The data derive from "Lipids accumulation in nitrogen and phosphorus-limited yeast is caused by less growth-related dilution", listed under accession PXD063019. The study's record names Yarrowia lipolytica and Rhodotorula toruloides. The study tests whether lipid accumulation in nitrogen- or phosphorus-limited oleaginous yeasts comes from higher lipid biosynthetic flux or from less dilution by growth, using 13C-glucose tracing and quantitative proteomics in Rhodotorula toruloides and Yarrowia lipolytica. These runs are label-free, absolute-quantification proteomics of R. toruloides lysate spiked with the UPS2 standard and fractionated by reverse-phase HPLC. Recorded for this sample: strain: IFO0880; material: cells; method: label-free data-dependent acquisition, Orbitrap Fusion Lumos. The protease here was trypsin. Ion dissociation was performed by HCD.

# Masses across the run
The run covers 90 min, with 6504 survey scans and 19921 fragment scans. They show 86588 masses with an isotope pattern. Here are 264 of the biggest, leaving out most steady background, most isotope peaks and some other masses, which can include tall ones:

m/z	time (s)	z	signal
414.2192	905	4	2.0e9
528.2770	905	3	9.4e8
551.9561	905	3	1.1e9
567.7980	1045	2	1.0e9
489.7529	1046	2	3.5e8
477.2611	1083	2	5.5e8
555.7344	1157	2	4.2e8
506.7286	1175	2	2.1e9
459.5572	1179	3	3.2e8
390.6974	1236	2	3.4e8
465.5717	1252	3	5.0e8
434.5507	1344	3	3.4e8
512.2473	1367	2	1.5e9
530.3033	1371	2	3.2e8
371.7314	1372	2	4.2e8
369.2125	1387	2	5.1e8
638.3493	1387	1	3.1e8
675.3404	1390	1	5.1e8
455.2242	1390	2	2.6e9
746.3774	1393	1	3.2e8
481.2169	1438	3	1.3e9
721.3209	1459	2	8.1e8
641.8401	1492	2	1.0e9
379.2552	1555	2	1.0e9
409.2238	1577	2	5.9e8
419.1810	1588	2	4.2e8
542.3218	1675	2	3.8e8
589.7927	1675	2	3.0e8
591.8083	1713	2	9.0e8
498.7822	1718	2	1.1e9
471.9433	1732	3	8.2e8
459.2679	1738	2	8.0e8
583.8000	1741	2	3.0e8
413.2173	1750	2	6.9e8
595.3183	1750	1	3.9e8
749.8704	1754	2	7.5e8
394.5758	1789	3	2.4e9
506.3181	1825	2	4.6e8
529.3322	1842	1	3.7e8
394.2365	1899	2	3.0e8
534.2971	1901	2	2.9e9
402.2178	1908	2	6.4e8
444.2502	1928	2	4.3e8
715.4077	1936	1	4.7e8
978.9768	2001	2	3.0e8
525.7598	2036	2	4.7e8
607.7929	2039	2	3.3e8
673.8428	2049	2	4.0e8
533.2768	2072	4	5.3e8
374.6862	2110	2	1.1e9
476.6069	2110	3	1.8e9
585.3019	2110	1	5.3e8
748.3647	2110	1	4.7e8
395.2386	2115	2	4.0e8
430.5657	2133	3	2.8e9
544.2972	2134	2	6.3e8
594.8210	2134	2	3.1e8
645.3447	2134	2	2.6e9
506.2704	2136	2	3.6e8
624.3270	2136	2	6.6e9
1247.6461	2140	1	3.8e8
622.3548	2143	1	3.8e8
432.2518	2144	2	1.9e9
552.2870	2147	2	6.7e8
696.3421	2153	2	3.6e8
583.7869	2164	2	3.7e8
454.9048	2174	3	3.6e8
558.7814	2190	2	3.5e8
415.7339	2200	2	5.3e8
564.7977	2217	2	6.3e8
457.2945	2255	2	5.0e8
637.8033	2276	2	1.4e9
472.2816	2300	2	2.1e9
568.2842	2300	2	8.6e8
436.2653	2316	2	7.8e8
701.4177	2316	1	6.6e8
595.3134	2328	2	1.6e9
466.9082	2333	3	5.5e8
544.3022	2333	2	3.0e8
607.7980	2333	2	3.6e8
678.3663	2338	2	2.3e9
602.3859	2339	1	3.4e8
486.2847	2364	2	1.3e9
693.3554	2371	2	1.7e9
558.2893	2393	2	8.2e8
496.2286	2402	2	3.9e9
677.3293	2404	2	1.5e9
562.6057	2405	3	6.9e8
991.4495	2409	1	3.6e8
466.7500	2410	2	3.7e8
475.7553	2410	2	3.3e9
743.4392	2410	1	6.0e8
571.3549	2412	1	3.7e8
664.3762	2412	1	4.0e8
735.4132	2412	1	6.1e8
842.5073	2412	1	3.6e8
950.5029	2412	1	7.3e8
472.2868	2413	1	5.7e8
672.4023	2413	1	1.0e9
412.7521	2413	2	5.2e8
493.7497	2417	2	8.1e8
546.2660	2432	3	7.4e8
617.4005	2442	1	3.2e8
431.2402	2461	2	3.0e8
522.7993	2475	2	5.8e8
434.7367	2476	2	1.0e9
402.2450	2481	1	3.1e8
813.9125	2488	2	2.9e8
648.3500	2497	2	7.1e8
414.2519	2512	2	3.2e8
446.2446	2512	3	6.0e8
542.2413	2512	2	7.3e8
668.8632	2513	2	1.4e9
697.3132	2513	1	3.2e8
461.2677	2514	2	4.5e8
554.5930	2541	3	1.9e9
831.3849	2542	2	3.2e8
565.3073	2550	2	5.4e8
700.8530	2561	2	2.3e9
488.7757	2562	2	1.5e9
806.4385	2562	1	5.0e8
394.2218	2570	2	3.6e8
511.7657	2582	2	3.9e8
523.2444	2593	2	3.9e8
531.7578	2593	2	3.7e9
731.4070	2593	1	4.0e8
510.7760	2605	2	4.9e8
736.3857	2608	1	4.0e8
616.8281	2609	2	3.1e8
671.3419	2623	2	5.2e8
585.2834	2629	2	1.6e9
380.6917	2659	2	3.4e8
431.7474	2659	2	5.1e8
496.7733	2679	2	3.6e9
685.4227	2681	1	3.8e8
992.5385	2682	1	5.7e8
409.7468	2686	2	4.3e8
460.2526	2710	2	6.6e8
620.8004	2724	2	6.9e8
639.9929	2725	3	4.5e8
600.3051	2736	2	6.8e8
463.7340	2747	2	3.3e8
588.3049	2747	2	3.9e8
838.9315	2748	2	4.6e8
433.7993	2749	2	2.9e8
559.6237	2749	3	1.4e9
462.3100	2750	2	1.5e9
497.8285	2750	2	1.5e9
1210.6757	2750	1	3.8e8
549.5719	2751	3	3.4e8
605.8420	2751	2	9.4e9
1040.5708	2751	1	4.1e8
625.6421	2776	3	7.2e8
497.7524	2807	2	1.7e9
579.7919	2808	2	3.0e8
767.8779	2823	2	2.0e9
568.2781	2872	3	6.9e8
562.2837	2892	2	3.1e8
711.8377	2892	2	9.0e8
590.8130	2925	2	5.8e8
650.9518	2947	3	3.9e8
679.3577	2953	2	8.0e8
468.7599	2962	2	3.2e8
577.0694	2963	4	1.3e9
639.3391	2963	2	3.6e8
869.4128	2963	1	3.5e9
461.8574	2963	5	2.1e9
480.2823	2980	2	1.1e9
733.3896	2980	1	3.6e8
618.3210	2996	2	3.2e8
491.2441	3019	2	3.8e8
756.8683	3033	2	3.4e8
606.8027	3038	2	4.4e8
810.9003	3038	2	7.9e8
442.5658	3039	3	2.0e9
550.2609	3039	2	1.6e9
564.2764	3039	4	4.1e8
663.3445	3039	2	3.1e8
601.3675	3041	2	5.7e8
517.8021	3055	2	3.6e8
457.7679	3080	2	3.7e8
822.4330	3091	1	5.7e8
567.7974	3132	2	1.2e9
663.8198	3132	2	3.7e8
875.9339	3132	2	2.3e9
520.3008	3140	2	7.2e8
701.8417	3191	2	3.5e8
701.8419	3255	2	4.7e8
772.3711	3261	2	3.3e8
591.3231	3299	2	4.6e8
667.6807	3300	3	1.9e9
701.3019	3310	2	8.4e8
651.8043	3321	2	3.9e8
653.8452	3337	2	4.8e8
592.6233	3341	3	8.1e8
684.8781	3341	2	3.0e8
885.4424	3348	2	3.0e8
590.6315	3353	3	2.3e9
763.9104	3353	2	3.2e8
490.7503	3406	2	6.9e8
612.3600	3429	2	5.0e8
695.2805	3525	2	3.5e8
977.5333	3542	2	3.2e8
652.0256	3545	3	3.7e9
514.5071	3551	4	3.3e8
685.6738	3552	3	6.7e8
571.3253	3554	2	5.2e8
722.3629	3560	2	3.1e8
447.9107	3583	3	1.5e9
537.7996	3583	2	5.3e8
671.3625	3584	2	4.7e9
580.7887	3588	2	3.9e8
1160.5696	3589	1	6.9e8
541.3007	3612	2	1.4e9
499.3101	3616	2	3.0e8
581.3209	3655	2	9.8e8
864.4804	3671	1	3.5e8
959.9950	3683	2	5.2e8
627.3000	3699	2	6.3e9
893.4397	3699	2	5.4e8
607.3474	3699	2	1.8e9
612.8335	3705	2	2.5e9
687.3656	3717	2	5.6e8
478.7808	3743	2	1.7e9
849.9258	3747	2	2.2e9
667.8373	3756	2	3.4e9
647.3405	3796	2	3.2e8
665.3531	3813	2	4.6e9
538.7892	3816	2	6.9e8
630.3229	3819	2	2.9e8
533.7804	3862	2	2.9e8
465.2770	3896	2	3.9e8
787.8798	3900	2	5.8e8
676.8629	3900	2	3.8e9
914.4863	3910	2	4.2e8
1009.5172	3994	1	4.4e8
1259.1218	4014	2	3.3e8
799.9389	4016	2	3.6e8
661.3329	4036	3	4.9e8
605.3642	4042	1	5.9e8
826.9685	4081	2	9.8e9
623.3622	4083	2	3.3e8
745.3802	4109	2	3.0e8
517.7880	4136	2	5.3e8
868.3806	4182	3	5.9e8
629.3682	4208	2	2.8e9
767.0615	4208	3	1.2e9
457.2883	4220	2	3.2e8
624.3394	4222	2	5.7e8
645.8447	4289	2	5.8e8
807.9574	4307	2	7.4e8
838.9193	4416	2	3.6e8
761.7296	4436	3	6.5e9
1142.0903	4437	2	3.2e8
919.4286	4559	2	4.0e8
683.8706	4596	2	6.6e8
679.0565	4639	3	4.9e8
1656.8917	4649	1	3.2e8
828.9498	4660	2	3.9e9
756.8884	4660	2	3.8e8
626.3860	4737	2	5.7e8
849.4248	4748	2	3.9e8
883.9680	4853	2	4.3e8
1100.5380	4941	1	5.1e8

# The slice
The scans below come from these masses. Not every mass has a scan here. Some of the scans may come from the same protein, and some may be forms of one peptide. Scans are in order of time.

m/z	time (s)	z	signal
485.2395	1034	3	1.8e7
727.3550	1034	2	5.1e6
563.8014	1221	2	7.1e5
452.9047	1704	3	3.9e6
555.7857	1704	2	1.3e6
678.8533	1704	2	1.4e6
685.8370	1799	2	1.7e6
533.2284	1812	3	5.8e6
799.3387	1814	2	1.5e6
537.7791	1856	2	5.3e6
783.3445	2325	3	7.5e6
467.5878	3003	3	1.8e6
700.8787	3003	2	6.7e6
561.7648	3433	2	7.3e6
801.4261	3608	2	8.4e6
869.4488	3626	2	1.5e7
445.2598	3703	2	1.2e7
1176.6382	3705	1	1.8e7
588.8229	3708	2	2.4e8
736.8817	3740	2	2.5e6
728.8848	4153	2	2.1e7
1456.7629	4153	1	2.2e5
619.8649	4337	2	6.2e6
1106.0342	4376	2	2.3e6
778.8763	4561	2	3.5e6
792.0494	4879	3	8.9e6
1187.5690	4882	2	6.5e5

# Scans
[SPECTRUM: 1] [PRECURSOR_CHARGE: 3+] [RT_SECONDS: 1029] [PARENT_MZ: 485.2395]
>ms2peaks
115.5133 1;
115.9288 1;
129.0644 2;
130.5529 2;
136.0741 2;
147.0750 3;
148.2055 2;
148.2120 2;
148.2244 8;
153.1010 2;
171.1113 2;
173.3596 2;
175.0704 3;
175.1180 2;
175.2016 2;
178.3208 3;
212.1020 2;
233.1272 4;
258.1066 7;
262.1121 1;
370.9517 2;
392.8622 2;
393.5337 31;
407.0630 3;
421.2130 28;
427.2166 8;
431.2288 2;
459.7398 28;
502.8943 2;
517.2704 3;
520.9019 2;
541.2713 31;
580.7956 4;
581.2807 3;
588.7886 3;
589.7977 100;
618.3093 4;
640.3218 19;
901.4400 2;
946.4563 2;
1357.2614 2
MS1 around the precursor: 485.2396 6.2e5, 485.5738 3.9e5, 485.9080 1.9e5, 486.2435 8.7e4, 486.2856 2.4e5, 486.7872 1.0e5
Peptide call: SSTPYGTSRPSASR (confidence 0.95)
Annotated peaks: 175.1180 y1 | 517.2704 y5 | 431.2288 y8^2 | 459.7398 y9^2 | 541.2713 y10^2 | 589.7977 y11^2 | 393.5337 y11^3 | 640.3218 y12^2 | 427.2166 y12^3 | 175.0704 b2 | 901.4400 y9-NH3 | 580.7956 y11-H2O^2 | 581.2807 y11-NH3^2 | 258.1066 b3-H2O | 147.0750 a2 | 136.0741 imm Y

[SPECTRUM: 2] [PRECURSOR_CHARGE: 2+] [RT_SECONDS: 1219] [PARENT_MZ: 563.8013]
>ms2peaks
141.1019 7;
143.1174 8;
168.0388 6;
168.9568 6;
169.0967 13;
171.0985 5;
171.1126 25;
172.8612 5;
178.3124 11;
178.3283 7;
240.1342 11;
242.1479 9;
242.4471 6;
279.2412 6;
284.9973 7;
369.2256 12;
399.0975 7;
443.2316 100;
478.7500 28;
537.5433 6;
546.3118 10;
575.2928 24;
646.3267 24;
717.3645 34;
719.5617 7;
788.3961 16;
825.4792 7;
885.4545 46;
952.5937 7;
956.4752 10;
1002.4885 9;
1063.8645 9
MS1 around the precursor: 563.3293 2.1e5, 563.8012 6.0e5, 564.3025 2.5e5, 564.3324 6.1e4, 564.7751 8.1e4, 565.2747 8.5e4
Peptide call: VAAPAAAGTNAGR (confidence 0.99)
Annotated peaks: 575.2928 y6 | 646.3267 y7 | 717.3645 y8 | 788.3961 y9 | 885.4545 y10 | 443.2316 y10^2 | 478.7500 y11^2 | 171.1126 b2 | 242.1479 b3 | 143.1174 a2 | 141.1019 int. AP-CO | 169.0967 int. AP | 240.1342 int. AAP

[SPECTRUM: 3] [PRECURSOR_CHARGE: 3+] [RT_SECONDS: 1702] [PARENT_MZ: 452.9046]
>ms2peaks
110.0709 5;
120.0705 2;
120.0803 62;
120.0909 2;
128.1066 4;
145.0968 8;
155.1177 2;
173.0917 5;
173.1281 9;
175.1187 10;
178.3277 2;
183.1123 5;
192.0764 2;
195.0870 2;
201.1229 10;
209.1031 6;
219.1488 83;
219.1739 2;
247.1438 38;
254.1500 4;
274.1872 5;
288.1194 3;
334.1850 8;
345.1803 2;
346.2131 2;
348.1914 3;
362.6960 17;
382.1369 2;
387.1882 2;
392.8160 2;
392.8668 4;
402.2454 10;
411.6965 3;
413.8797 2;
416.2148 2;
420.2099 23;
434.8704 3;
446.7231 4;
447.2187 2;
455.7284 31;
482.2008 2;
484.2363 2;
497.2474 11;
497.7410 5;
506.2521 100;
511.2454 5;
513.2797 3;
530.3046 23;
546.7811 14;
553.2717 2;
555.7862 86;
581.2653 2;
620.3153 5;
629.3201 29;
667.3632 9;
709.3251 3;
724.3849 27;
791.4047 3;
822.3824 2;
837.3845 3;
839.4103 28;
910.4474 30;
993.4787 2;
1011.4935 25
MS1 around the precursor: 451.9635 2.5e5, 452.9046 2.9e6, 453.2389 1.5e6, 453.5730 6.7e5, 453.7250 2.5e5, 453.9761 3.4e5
Peptide call: VFVTADGHQQVR (confidence 0.99)
Annotated peaks: 175.1187 y1 | 274.1872 y2 | 402.2454 y3 | 530.3046 y4 | 667.3632 y5 | 334.1850 y5^2 | 724.3849 y6 | 362.6960 y6^2 | 839.4103 y7 | 420.2099 y7^2 | 910.4474 y8 | 455.7284 y8^2 | 1011.4935 y9 | 506.2521 y9^2 | 555.7862 y10^2 | 629.3201 y11^2 | 247.1438 b2 | 346.2131 b3 | 513.2797 y4-NH3 | 822.3824 y7-NH3 | 411.6965 y7-NH3^2 | 446.7231 y8-H2O^2 | 447.2187 y8-NH3^2 | 993.4787 y9-H2O | 497.2474 y9-H2O^2 | 497.7410 y9-NH3^2 | 546.7811 y10-H2O^2 | 620.3153 y11-H2O^2 | 219.1488 a2 | 145.0968 int. TA-CO | 173.0917 int. TA | 173.1281 int. VT-CO | 183.1123 int. VT-H2O | 195.0870 int. GH | 201.1229 int. VT | 288.1194 int. TAD | 348.1914 int. FVT | 387.1882 int. VTAD | 110.0709 imm H | 120.0803 imm F

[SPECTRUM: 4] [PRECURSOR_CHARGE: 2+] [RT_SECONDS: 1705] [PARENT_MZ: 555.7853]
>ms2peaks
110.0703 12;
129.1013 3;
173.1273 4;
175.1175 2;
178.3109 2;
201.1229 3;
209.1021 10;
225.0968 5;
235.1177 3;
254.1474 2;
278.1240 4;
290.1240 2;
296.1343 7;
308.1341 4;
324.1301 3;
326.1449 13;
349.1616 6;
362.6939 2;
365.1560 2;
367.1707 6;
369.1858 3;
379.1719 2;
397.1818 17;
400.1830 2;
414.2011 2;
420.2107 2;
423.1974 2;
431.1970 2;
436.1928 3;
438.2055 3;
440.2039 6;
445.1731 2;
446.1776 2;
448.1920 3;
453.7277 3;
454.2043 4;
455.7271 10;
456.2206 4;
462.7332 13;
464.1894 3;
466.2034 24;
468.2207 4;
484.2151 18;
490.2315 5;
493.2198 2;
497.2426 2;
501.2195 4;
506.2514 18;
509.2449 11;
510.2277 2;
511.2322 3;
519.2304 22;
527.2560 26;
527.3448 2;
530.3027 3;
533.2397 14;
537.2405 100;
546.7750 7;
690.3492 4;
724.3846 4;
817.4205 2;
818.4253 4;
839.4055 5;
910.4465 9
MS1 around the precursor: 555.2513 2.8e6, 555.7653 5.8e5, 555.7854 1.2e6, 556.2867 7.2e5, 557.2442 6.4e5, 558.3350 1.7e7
Against scan 3, this peptide measures about 246.14 Da lighter. The two peak together, so the shorter may have broken off the longer in the ion source. Recurring here: scan 3's y4, y6, y6^2, y7, y7^2, y8, y8^2 and y9^2.
Peptide call: VTADGHQQVR (confidence 0.99)
Annotated peaks: 175.1175 y1 | 530.3027 y4 | 724.3846 y6 | 362.6939 y6^2 | 839.4055 y7 | 420.2107 y7^2 | 910.4465 y8 | 455.7271 y8^2 | 506.2514 y9^2 | 201.1229 b2 | 497.2426 y9-H2O^2 | 254.1474 b3-H2O | 173.1273 a2 | 546.7750 precursor-H2O^2 | 110.0703 imm H

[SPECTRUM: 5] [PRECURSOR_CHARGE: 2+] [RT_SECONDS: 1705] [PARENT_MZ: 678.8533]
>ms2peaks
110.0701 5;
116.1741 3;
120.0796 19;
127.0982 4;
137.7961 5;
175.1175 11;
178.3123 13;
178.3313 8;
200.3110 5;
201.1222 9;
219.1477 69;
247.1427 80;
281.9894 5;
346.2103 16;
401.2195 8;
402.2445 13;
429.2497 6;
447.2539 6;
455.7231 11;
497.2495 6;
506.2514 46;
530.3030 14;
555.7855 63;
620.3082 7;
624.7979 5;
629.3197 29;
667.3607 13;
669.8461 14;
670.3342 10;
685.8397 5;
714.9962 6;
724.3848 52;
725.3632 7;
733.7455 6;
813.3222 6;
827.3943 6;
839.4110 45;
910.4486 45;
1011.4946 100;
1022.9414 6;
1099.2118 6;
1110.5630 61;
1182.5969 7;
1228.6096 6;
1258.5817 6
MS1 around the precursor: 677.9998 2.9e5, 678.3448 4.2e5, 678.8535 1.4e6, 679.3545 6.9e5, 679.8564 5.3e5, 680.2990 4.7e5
The same neutral mass as scan 3, at another charge and at about the same time. Recurring here: that scan's y6, y7, y8, y8^2, y9, y9^2, y10^2 and y11^2.
Peptide call: VFVTADGHQQVR (confidence 0.99)
Annotated peaks: 175.1175 y1 | 402.2445 y3 | 530.3030 y4 | 667.3607 y5 | 724.3848 y6 | 839.4110 y7 | 910.4486 y8 | 455.7231 y8^2 | 1011.4946 y9 | 506.2514 y9^2 | 1110.5630 y10 | 555.7855 y10^2 | 629.3197 y11^2 | 247.1427 b2 | 346.2103 b3 | 447.2539 b4 | 827.3943 b8 | 1182.5969 b11 | 497.2495 y9-H2O^2 | 620.3082 y11-H2O^2 | 429.2497 b4-H2O | 219.1477 a2 | 669.8461 precursor-H2O^2 | 670.3342 precursor-NH3^2 | 201.1222 int. VT | 110.0701 imm H | 120.0796 imm F

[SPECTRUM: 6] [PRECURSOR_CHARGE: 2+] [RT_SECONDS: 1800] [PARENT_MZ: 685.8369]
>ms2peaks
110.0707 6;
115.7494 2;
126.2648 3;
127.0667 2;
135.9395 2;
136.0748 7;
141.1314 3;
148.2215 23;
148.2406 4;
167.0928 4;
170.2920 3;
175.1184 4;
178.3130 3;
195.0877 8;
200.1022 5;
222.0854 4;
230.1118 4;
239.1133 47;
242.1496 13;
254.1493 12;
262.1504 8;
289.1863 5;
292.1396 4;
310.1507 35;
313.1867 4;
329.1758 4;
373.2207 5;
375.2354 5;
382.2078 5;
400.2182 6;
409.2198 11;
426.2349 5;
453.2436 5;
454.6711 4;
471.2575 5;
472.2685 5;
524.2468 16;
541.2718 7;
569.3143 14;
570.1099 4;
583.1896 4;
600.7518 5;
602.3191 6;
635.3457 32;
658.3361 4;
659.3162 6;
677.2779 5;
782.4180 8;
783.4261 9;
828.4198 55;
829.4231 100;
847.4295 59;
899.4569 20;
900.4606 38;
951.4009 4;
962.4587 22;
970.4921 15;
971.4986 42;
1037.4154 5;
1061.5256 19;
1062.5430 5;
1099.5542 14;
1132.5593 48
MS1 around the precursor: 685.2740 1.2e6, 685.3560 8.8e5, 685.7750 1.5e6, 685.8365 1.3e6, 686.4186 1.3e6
Peptide call: THAVDPDYPVTR (confidence 0.99)
Annotated peaks: 175.1184 y1 | 375.2354 y3 | 635.3457 y5 | 847.4295 y7 | 962.4587 y8 | 1061.5256 y9 | 1132.5593 y10 | 239.1133 b2 | 310.1507 b3 | 409.2198 b4 | 524.2468 b5 | 829.4231 y7-H2O | 292.1396 b3-H2O | 110.0707 imm H | 136.0748 imm Y

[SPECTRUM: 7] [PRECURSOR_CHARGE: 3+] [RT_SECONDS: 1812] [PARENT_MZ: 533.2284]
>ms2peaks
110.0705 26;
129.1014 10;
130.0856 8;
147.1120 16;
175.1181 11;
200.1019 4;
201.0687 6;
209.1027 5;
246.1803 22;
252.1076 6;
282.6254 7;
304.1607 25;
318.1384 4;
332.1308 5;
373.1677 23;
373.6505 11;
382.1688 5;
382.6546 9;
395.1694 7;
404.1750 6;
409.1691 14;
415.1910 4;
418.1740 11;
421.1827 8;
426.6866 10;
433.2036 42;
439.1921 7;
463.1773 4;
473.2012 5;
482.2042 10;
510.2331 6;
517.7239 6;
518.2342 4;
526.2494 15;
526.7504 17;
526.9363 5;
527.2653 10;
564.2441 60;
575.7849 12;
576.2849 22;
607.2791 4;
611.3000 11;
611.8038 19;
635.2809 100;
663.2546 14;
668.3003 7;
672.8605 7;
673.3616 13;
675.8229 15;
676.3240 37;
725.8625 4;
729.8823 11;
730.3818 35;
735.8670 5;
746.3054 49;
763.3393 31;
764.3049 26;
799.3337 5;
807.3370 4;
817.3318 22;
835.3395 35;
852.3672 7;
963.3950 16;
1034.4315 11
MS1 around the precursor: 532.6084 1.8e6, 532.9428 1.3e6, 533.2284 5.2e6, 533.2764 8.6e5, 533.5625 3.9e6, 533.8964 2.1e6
Peptide call: C(nem)PHAETAQAMEER (confidence 0.99)
Annotated peaks: 175.1181 y1 | 304.1607 y2 | 433.2036 y3 | 564.2441 y4 | 282.6254 y4^2 | 635.2809 y5 | 763.3393 y6 | 382.1688 y6^2 | 463.1773 b3 | 663.2546 b5 | 332.1308 b5^2 | 764.3049 b6 | 382.6546 b6^2 | 835.3395 b7 | 418.1740 b7^2 | 963.3950 b8 | 482.2042 b8^2 | 1034.4315 b9 | 517.7239 b9^2 | 415.1910 y3-H2O | 373.1677 y6-H2O^2 | 373.6505 b6-H2O^2 | 817.3318 b7-H2O | 409.1691 b7-H2O^2 | 473.2012 b8-H2O^2 | 201.0687 a1 | 799.3337 precursor^2 | 200.1019 int. AQ | 209.1027 int. HA | 439.1921 int. HAET | 607.2791 int. PHAETA | 110.0705 imm H

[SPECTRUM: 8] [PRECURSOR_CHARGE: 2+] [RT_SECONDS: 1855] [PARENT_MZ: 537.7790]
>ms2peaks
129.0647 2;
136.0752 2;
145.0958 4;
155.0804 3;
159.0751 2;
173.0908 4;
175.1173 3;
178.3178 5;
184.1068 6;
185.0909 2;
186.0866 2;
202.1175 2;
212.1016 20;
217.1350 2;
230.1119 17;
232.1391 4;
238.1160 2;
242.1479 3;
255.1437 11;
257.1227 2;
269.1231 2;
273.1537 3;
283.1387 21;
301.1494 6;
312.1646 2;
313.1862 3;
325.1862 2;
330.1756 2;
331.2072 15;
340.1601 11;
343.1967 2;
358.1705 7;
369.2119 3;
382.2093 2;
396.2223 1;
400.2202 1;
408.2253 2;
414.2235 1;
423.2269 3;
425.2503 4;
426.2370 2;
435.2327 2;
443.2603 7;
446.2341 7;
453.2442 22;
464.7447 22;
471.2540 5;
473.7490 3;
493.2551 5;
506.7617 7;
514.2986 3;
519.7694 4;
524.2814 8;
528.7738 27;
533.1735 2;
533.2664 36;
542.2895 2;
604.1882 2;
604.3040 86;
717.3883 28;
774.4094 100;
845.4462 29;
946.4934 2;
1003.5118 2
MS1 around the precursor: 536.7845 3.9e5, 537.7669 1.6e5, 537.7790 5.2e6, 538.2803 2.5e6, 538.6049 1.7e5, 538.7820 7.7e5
Peptide call: AGTAGLASDVGR (confidence 0.99)
Annotated peaks: 175.1173 y1 | 232.1391 y2 | 331.2072 y3 | 446.2341 y4 | 533.2664 y5 | 604.3040 y6 | 717.3883 y7 | 774.4094 y8 | 845.4462 y9 | 423.2269 y9^2 | 946.4934 y10 | 473.7490 y10^2 | 1003.5118 y11 | 129.0647 b2 | 230.1119 b3 | 301.1494 b4 | 358.1705 b5 | 471.2540 b6 | 542.2895 b7 | 414.2235 y9-H2O^2 | 464.7447 y10-H2O^2 | 493.2551 y11-H2O^2 | 212.1016 b3-H2O | 283.1387 b4-H2O | 340.1601 b5-H2O | 453.2442 b6-H2O | 524.2814 b7-H2O | 202.1175 a3 | 273.1537 a4 | 330.1756 a5 | 443.2603 a6 | 514.2986 a7 | 528.7738 precursor-H2O^2 | 145.0958 int. TA-CO | 155.0804 int. TA-H2O | 159.0751 int. GT | 173.0908 int. TA | 242.1479 int. AGL | 313.1862 int. AGLA | 343.1967 int. TAGL

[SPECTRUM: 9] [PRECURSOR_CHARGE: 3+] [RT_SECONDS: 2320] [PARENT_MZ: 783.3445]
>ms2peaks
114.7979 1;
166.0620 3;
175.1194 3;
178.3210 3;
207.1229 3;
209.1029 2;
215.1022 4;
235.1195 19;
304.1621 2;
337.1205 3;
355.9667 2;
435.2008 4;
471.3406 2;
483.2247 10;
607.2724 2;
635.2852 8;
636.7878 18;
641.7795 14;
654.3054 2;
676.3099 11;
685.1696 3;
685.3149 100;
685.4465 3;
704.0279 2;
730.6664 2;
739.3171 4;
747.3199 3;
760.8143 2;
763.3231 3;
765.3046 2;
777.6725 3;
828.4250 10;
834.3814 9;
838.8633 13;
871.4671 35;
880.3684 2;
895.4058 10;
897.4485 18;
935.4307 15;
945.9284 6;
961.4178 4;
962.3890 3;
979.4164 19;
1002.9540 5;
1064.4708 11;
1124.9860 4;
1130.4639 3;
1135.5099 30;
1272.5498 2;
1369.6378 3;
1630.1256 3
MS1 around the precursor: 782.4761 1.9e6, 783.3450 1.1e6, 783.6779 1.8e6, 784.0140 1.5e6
Relative to scan 7, the neutral mass is about 750.35 Da heavier. Shared peaks include scan 7's y1, y2 and y5.
Peptide call: VDENTIRC(triox)PHAETAQAMEER (confidence 0.90)
Annotated peaks: 175.1194 y1 | 304.1621 y2 | 635.2852 y5 | 834.3814 y7 | 935.4307 y8 | 1064.4708 y9 | 1135.5099 y10 | 636.7878 y11^2 | 685.3149 y12^2 | 760.8143 y13^2 | 838.8633 y14^2 | 895.4058 y15^2 | 945.9284 y16^2 | 1002.9540 y17^2 | 1124.9860 y19^2 | 215.1022 b2 | 828.4250 b7 | 979.4164 b8 | 607.2724 b10^2 | 676.3099 y12-H2O^2 | 654.3054 b6-H2O | 961.4178 b8-H2O | 962.3890 b8-NH3 | 777.6725 precursor-NH3^3 | 207.1229 int. PH-CO | 209.1029 int. HA | 235.1195 int. PH | 435.2008 int. PHAE

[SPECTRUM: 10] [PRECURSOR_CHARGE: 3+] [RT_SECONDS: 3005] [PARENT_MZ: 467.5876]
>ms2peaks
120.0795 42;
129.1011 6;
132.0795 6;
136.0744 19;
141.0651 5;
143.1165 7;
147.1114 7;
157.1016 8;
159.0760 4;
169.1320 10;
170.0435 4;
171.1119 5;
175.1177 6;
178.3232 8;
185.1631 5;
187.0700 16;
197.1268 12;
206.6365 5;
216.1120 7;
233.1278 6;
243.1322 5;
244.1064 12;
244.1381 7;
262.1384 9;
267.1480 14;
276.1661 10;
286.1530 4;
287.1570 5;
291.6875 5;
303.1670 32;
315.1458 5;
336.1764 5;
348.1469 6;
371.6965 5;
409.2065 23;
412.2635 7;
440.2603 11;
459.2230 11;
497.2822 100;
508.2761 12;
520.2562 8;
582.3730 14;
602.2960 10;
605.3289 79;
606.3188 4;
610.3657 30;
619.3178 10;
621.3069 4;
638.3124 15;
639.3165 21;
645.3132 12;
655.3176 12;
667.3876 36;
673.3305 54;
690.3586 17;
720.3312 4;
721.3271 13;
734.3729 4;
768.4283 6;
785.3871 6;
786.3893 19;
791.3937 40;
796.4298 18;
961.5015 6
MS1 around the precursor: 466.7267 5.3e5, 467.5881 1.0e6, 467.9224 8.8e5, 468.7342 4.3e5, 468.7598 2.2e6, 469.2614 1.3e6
Peptide call: RSPVGLGEPVFDK (confidence 0.99)
Annotated peaks: 147.1114 y1 | 262.1384 y2 | 409.2065 y3 | 508.2761 y4 | 605.3289 y5 | 303.1670 y5^2 | 734.3729 y6 | 791.3937 y7 | 961.5015 y9 | 244.1381 b2 | 440.2603 b4 | 497.2822 b5 | 610.3657 b6 | 667.3876 b7 | 796.4298 b8 | 129.1011 y1-H2O | 619.3178 b12-NH3^2 | 412.2635 a4 | 582.3730 a6 | 143.1165 int. GL-CO | 159.0760 int. GE-CO | 169.1320 int. PV-CO | 171.1119 int. GL | 187.0700 int. GE | 197.1268 int. PV | 459.2230 int. PVFD | 120.0795 imm F

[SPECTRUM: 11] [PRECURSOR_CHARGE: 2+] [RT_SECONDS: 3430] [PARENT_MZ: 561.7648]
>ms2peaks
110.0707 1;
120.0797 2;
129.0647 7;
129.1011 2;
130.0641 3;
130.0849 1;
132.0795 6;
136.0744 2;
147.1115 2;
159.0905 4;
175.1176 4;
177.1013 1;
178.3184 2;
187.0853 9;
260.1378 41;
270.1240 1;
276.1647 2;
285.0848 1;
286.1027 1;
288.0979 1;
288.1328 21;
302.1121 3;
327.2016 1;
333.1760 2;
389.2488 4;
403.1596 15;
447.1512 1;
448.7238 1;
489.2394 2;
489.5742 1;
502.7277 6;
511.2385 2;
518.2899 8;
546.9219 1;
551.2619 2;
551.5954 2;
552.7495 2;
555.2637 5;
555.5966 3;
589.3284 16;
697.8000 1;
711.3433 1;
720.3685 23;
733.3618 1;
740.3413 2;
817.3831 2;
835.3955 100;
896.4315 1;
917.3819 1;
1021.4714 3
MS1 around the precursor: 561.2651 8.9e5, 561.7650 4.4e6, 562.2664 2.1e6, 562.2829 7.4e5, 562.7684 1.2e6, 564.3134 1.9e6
Peptide call: TWDMAEITR (confidence 0.99)
Annotated peaks: 175.1176 y1 | 276.1647 y2 | 389.2488 y3 | 518.2899 y4 | 589.3284 y5 | 720.3685 y6 | 835.3955 y7 | 1021.4714 y8 | 511.2385 y8^2 | 288.1328 b2 | 403.1596 b3 | 817.3831 y7-H2O | 502.7277 y8-NH3^2 | 270.1240 b2-H2O | 260.1378 a2 | 302.1121 int. WD | 447.1512 int. DMAE | 159.0905 imm W

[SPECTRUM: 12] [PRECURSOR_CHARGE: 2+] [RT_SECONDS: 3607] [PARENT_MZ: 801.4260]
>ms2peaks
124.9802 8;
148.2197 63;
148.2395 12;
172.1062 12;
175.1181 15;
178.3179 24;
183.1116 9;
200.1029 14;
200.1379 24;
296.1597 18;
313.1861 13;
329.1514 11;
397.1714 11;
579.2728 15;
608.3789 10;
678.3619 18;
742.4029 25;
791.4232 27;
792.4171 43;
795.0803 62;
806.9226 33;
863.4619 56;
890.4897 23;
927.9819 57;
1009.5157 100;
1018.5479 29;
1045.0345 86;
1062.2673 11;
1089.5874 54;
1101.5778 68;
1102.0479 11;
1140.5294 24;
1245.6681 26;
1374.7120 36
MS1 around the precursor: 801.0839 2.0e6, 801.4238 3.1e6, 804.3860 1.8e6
Peptide call: QVEGVAQVLVTESSR (confidence 0.99)
Annotated peaks: 175.1181 y1 | 579.2728 y5 | 791.4232 y7 | 890.4897 y8 | 1018.5479 y9 | 1089.5874 y10 | 1245.6681 y12 | 1374.7120 y13 | 397.1714 b4-NH3 | 200.1379 a2 | 792.4171 precursor-H2O^2

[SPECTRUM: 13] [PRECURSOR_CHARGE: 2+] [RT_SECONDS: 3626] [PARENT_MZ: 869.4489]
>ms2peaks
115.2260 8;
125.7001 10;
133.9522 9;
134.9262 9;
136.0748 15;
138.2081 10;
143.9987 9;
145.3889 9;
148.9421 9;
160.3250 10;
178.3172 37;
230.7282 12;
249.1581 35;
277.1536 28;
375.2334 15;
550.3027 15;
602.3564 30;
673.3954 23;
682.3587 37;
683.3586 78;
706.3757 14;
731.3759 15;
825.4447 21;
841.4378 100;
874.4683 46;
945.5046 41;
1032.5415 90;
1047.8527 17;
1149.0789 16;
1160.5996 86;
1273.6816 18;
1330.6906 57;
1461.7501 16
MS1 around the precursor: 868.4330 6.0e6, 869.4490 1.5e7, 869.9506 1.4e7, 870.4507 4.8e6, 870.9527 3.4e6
Peptide call: YLMGLQSASNAGAVVTR (confidence 0.99)
Annotated peaks: 375.2334 y3 | 602.3564 y6 | 673.3954 y7 | 874.4683 y9 | 945.5046 y10 | 1032.5415 y11 | 1160.5996 y12 | 1273.6816 y13 | 1330.6906 y14 | 1461.7501 y15 | 731.3759 y15^2 | 277.1536 b2 | 249.1581 a2 | 136.0748 imm Y

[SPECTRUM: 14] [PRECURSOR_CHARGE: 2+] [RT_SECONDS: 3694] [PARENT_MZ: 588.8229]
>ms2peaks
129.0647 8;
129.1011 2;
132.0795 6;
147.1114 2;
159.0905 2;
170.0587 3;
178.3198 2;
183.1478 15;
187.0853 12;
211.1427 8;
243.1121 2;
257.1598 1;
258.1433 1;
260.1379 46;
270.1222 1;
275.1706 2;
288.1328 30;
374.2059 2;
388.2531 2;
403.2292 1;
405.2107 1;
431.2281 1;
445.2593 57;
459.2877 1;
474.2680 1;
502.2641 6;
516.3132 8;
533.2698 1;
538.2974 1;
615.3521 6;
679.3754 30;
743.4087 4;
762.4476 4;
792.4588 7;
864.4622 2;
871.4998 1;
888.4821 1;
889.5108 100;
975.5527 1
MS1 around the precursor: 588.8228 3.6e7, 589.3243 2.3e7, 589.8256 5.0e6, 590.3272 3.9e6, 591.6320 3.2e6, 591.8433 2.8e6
Peptide call: TWPIYGAIQK (confidence 0.99)
Annotated peaks: 147.1114 y1 | 275.1706 y2 | 388.2531 y3 | 459.2877 y4 | 516.3132 y5 | 679.3754 y6 | 792.4588 y7 | 889.5108 y8 | 445.2593 y8^2 | 538.2974 y9^2 | 288.1328 b2 | 129.1011 y1-H2O | 257.1598 y2-H2O | 258.1433 y2-NH3 | 270.1222 b2-H2O | 260.1379 a2 | 129.0647 int. GA | 183.1478 int. PI-CO | 211.1427 int. PI | 374.2059 int. PIY | 405.2107 int. IYGA | 431.2281 int. PIYG | 502.2641 int. PIYGA | 615.3521 int. PIYGAI | 159.0905 imm W

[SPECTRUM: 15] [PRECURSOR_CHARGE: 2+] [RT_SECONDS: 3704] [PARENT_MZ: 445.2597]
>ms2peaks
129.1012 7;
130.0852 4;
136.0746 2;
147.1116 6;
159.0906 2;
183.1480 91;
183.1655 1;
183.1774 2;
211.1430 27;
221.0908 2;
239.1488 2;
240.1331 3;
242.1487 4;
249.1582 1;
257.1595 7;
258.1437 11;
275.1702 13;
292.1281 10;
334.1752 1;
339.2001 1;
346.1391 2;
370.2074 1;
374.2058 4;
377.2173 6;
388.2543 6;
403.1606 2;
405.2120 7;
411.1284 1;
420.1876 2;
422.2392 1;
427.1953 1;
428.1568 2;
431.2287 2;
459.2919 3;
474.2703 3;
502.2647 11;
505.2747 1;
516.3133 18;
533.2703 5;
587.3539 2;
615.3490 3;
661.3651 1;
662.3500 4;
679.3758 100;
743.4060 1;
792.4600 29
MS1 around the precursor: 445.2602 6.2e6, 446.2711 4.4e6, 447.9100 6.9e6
Against scan 14, this peptide measures about 287.13 Da lighter. Shared peaks include scan 14's y1, y2, y3, y4, y5, y6 and y7.
Peptide call: PIYGAIQK (confidence 0.99)
Annotated peaks: 147.1116 y1 | 275.1702 y2 | 388.2543 y3 | 459.2919 y4 | 516.3133 y5 | 679.3758 y6 | 792.4600 y7 | 211.1430 b2 | 374.2058 b3 | 431.2287 b4 | 502.2647 b5 | 615.3490 b6 | 743.4060 b7 | 129.1012 y1-H2O | 130.0852 y1-NH3 | 257.1595 y2-H2O | 258.1437 y2-NH3 | 662.3500 y6-NH3 | 183.1480 a2 | 474.2703 a5 | 587.3539 a6 | 221.0908 int. YG | 242.1487 int. IQ | 292.1281 int. YGA | 334.1752 int. IYG | 370.2074 int. GAIQ | 405.2120 int. IYGA | 136.0746 imm Y

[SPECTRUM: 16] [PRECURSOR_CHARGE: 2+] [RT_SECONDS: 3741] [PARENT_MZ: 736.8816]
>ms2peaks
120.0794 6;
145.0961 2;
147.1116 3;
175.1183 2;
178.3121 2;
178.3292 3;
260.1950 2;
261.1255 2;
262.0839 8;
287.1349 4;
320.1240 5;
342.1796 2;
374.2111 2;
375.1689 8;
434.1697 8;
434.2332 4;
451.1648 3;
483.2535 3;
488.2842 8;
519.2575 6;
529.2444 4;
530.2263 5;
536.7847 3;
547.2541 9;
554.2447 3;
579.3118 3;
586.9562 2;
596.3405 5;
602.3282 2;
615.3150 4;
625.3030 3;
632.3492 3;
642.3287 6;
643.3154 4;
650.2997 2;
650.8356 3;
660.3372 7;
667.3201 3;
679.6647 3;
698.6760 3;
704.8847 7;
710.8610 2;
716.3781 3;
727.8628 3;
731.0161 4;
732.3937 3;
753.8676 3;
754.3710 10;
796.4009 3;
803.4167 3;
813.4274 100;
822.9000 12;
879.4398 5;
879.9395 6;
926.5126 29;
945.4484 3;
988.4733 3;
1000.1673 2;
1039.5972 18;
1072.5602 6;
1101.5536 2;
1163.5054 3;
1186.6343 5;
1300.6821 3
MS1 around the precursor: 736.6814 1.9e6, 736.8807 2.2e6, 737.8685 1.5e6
Peptide call: TANM(ox)LLPNNPMLK (confidence 0.99)
Annotated peaks: 147.1116 y1 | 260.1950 y2 | 488.2842 y4 | 602.3282 y5 | 716.3781 y6 | 813.4274 y7 | 926.5126 y8 | 1039.5972 y9 | 1186.6343 y10 | 1300.6821 y11 | 650.8356 y11^2 | 287.1349 b3 | 434.1697 b4 | 547.2541 b5 | 660.3372 b6 | 374.2111 y3-NH3 | 796.4009 y7-NH3 | 483.2535 b5-CH4SO | 529.2444 b5-H2O | 530.2263 b5-NH3 | 596.3405 b6-CH4SO | 642.3287 b6-H2O | 643.3154 b6-NH3 | 145.0961 a2 | 519.2575 a5 | 704.8847 precursor-CH4SO^2 | 261.1255 int. M(ox)L | 262.0839 int. NM(ox) | 375.1689 int. NM(ox)L | 667.3201 int. PNNPML

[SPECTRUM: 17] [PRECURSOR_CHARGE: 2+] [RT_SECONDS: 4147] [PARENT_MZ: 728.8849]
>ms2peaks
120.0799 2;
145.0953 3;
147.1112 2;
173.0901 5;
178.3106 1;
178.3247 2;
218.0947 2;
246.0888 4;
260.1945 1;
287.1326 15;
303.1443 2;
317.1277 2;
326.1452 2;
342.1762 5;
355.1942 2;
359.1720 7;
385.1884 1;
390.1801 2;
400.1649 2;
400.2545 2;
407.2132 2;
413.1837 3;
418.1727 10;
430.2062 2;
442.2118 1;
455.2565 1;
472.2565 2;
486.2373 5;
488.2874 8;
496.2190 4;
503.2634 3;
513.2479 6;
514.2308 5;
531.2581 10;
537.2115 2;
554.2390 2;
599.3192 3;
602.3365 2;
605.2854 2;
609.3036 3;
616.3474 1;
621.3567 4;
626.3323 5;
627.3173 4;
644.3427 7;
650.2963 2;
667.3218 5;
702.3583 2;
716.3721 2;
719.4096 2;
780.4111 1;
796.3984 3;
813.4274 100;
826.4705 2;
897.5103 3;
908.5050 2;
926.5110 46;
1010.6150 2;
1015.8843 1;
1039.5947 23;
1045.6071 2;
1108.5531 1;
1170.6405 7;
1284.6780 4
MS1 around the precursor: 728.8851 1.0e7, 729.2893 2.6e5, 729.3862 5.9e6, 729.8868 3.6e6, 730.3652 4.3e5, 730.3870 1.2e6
Compared with scan 16, this peptide measures about 15.99 Da lighter. Recurring here: that scan's y1, y2, y4, y5, y6, y7, y8 and y9. Moved by the same mass: that scan's b4 to 418.1727, b5 to 531.2581, b6 to 644.3427, y10 to 1170.6405, y11 to 1284.6780.
Peptide call: TANMLLPNNPMLK (confidence 0.99)
Annotated peaks: 147.1112 y1 | 260.1945 y2 | 488.2874 y4 | 602.3365 y5 | 716.3721 y6 | 813.4274 y7 | 407.2132 y7^2 | 926.5110 y8 | 1039.5947 y9 | 1170.6405 y10 | 1284.6780 y11 | 173.0901 b2 | 287.1326 b3 | 418.1727 b4 | 531.2581 b5 | 644.3427 b6 | 796.3984 y7-NH3 | 400.1649 b4-H2O | 513.2479 b5-H2O | 514.2308 b5-NH3 | 626.3323 b6-H2O | 627.3173 b6-NH3 | 145.0953 a2 | 390.1801 a4 | 503.2634 a5 | 616.3474 a6 | 218.0947 int. NM-CO | 246.0888 int. NM | 317.1277 int. ANM | 326.1452 int. PNN | 359.1720 int. NML | 472.2565 int. NMLL | 554.2390 int. PNNPM | 667.3218 int. PNNPML

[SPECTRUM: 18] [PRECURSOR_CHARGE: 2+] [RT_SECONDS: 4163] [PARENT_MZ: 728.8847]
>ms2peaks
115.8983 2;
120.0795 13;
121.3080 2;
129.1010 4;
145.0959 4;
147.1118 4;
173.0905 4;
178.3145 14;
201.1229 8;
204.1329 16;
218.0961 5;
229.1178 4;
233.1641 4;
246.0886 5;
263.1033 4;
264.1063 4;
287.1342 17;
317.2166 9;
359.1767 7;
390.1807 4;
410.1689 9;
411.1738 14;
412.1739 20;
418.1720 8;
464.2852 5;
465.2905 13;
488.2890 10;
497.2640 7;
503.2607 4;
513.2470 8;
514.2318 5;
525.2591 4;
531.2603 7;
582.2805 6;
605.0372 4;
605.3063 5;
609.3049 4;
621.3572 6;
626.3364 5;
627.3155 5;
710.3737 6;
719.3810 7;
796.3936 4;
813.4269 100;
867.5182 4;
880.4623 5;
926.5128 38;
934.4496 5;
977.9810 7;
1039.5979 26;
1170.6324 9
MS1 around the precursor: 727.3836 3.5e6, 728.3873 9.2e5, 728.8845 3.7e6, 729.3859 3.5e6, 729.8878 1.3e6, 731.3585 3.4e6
Same precursor as scan 17 and at about the same time. Recurring here: scan 17's b4, b5, y1, y4, y7, y8, y9 and y10.
Peptide call: TANMLLPNNPMLK (confidence 0.99)
Annotated peaks: 147.1118 y1 | 488.2890 y4 | 813.4269 y7 | 926.5128 y8 | 1039.5979 y9 | 1170.6324 y10 | 173.0905 b2 | 287.1342 b3 | 418.1720 b4 | 531.2603 b5 | 129.1010 y1-H2O | 796.3936 y7-NH3 | 513.2470 b5-H2O | 514.2318 b5-NH3 | 626.3364 b6-H2O | 627.3155 b6-NH3 | 145.0959 a2 | 390.1807 a4 | 503.2607 a5 | 218.0961 int. NM-CO | 246.0886 int. NM | 359.1767 int. NML

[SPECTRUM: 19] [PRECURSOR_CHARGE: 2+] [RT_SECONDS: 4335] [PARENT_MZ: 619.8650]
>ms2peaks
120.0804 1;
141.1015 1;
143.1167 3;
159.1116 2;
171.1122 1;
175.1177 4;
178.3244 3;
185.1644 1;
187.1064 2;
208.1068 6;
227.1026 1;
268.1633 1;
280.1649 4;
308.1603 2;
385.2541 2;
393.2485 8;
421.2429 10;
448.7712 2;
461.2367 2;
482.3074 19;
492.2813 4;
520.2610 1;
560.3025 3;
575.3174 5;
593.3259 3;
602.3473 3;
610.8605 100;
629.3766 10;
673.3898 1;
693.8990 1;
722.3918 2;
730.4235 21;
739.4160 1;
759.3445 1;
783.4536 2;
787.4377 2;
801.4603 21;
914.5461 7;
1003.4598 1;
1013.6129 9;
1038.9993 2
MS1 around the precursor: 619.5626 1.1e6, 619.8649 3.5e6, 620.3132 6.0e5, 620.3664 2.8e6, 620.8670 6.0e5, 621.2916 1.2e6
Peptide call: QPVLATFPPLR (confidence 0.99)
Annotated peaks: 175.1177 y1 | 385.2541 y3 | 482.3074 y4 | 629.3766 y5 | 730.4235 y6 | 801.4603 y7 | 914.5461 y8 | 1013.6129 y9 | 783.4536 y7-H2O | 448.7712 y8-H2O^2 | 208.1068 b2-H2O | 308.1603 b3-NH3 | 421.2429 b4-NH3 | 492.2813 b5-NH3 | 593.3259 b6-NH3 | 739.4160 b7-H2O | 610.8605 precursor-H2O^2 | 120.0804 imm F

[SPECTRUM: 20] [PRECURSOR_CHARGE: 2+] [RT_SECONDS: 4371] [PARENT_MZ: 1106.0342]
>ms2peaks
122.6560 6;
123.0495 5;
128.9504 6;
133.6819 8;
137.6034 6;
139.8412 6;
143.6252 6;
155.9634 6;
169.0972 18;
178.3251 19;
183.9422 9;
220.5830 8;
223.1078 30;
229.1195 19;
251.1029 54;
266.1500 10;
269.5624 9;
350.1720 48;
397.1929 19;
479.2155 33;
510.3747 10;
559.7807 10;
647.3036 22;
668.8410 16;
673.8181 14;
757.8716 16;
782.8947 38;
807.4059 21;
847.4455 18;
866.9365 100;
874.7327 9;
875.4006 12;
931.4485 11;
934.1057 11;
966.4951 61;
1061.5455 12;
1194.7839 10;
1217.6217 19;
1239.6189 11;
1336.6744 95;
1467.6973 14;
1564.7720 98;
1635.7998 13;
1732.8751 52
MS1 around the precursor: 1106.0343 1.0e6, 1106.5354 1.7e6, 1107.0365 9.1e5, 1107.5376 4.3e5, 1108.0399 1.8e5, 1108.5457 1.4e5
Peptide call: SYVEPAPMPSSVPHVDELGVT (confidence 0.90)
Annotated peaks: 966.4951 y9 | 1239.6189 y12 | 1336.6744 y13 | 668.8410 y13^2 | 1467.6973 y14 | 1564.7720 y15 | 782.8947 y15^2 | 1635.7998 y16 | 1732.8751 y17 | 866.9365 y17^2 | 931.4485 y18^2 | 251.1029 b2 | 350.1720 b3 | 479.2155 b4 | 647.3036 b6 | 875.4006 b8 | 223.1078 a2 | 169.0972 int. PA | 229.1195 int. VE | 266.1500 int. PAP | 397.1929 int. PAPM

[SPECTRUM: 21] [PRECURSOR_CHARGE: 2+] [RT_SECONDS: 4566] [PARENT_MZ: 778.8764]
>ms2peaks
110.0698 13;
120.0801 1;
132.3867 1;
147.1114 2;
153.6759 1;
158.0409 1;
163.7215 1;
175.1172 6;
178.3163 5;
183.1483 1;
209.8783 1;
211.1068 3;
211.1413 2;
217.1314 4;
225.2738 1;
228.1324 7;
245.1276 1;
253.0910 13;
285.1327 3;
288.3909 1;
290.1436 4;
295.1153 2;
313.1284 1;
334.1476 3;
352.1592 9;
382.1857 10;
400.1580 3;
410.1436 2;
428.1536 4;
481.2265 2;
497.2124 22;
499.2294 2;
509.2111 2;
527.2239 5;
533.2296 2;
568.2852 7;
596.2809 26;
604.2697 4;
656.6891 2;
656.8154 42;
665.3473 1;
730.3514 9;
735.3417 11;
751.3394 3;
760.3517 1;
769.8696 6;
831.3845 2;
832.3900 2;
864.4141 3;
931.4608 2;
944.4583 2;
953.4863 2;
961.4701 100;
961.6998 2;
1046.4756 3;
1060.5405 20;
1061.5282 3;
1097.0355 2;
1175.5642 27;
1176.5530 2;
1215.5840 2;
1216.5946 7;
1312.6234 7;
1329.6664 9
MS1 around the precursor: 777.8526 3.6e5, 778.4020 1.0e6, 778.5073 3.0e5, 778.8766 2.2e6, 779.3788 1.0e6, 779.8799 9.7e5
Peptide call: no peptide assigned

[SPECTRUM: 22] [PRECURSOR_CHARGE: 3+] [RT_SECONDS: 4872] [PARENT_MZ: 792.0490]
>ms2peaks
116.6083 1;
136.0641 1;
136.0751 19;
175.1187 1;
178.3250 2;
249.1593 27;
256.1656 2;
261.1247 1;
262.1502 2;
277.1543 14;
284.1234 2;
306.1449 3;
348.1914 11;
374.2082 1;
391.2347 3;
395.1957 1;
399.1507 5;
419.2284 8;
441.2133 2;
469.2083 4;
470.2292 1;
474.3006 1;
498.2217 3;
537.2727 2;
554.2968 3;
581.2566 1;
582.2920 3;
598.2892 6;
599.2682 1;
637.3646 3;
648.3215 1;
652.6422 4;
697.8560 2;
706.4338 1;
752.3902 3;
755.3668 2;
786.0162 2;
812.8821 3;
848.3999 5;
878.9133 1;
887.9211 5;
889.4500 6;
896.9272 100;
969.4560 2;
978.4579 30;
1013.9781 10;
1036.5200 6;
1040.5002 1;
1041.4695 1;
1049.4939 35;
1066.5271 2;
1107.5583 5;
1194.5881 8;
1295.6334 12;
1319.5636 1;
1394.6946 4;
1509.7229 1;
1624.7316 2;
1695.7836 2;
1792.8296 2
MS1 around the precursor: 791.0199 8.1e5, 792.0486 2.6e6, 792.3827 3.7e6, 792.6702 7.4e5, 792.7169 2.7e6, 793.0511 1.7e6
Peptide call: YIAAYPADDVTSAFHDYLVSR (confidence 0.99)
Annotated peaks: 175.1187 y1 | 262.1502 y2 | 474.3006 y4 | 637.3646 y5 | 752.3902 y6 | 889.4500 y7 | 1036.5200 y8 | 1107.5583 y9 | 1194.5881 y10 | 1295.6334 y11 | 648.3215 y11^2 | 1394.6946 y12 | 697.8560 y12^2 | 1509.7229 y13 | 755.3668 y13^2 | 812.8821 y14^2 | 1695.7836 y15 | 848.3999 y15^2 | 1792.8296 y16 | 896.9272 y16^2 | 978.4579 y17^2 | 1013.9781 y18^2 | 1049.4939 y19^2 | 277.1543 b2 | 348.1914 b3 | 419.2284 b4 | 582.2920 b5 | 887.9211 y16-H2O^2 | 969.4560 y17-H2O^2 | 249.1593 a2 | 391.2347 a4 | 554.2968 a5 | 256.1656 int. IAA | 261.1247 int. YP | 284.1234 int. PAD | 306.1449 int. AAY | 399.1507 int. PADD | 498.2217 int. PADDV | 599.2682 int. PADDVT | 136.0751 imm Y

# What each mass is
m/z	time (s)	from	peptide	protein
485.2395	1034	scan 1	SSTPYGTSRPSASR	Uncharacterized protein (A0A0K3CDJ0)
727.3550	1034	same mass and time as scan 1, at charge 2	SSTPYGTSRPSASR	Uncharacterized protein (A0A0K3CDJ0)
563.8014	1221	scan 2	VAAPAAAGTNAGR	Proteophosphoglycan 5 (A0A2S9ZZZ5)
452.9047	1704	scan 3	VFVTADGHQQVR	RNA polymerase II transcription factor B subunit 2 (A0A511KS52)
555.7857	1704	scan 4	VTADGHQQVR	RNA polymerase II transcription factor B subunit 2 (A0A511KS52)
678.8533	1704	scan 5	VFVTADGHQQVR	RNA polymerase II transcription factor B subunit 2 (A0A511KS52)
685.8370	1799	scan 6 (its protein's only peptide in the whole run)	THAVDPDYPVTR	Potassium transport protein (A0A511K711) (rests on one peptide)
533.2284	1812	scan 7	C(nem)PHAETAQAMEER	Chorismate synthase (A0A0K3CD71)
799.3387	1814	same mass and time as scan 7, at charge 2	C(nem)PHAETAQAMEER	Chorismate synthase (A0A0K3CD71)
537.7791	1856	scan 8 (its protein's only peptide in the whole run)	AGTAGLASDVGR	BY PROTMAP: gi|472584681|gb|EMS22267.1| MFS multidrug transporter [Rhodosporidium toruloides NP11] gi|647399212|emb|CDR43767.1| RHTO0S08e05402g1_1 [Rhodosporidium toruloides] (A0A0K3CES3) (rests on one peptide)
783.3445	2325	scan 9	VDENTIRC(triox)PHAETAQAMEER	Chorismate synthase (A0A0K3CD71)
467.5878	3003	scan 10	RSPVGLGEPVFDK	Chorismate synthase (A0A0K3CD71)
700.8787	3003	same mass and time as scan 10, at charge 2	RSPVGLGEPVFDK	Chorismate synthase (A0A0K3CD71)
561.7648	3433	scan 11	TWDMAEITR	BY PROTMAP: gi|342321222|gb|EGU13157.1| Nucleoporin [Rhodotorula glutinis ATCC 204091] (A0A0K3CK19)
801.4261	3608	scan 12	QVEGVAQVLVTESSR	Uncharacterized protein (A0A0K3CDJ0)
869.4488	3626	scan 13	YLMGLQSASNAGAVVTR	BY PROTMAP: gi|342321222|gb|EGU13157.1| Nucleoporin [Rhodotorula glutinis ATCC 204091] (A0A0K3CK19)
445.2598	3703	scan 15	PIYGAIQK	NADH-ubiquinone oxidoreductase (A0A061AH69)
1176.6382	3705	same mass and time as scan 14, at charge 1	TWPIYGAIQK	NADH-ubiquinone oxidoreductase (A0A061AH69)
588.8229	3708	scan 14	TWPIYGAIQK	NADH-ubiquinone oxidoreductase (A0A061AH69)
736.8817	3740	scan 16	TANM(ox)LLPNNPMLK	BY PROTMAP: gi|342321222|gb|EGU13157.1| Nucleoporin [Rhodotorula glutinis ATCC 204091] (A0A0K3CK19)
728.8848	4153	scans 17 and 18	TANMLLPNNPMLK	BY PROTMAP: gi|342321222|gb|EGU13157.1| Nucleoporin [Rhodotorula glutinis ATCC 204091] (A0A0K3CK19)
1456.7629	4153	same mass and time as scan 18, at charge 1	TANMLLPNNPMLK	BY PROTMAP: gi|342321222|gb|EGU13157.1| Nucleoporin [Rhodotorula glutinis ATCC 204091] (A0A0K3CK19)
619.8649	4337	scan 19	QPVLATFPPLR	Uncharacterized protein (A0A0K3CDJ0)
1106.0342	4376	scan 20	SYVEPAPMPSSVPHVDELGVT	NADH-ubiquinone oxidoreductase (A0A061AH69)
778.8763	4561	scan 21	unlabelled	-
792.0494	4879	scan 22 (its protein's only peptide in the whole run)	YIAAYPADDVTSAFHDYLVSR	Amine oxidase domain-containing protein (A0A0K3CMU5) (rests on one peptide)
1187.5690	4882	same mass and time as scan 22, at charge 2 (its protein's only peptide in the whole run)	YIAAYPADDVTSAFHDYLVSR	Amine oxidase domain-containing protein (A0A0K3CMU5) (rests on one peptide)

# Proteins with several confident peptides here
- Scans 1, 12 and 19: 3 peptides of Uncharacterized protein (FGENESH: predicted gene_5.26, A0A0K3CDJ0). These scans cover residues 226-236, 273-287 and 372-385 of its 497 residues.
- Scans 3, 4 and 5: 2 peptides of RNA polymerase II transcription factor B subunit 2 (Rt10032_c20g6361, A0A511KS52). These scans cover residues 462-473 of its 496 residues.
- Scans 7, 9 and 10: 3 peptides of Chorismate synthase (FGENESH: predicted gene_5.249, A0A0K3CD71). These scans cover residues 189-208 and 229-241 of its 410 residues.
- Scans 11, 13, 16, 17 and 18: 3 peptides of BY PROTMAP: gi|342321222|gb|EGU13157.1| Nucleoporin [Rhodotorula glutinis ATCC 204091] (FGENESH: predicted gene_12.65, A0A0K3CK19). These scans cover residues 897-909, 1073-1081 and 1912-1928 of its 1940 residues.
- Scans 14, 15 and 20: 3 peptides of NADH-ubiquinone oxidoreductase (AAT19DRAFT_15947, A0A061AH69). These scans cover residues 13-33 and 146-155 of its 155 residues.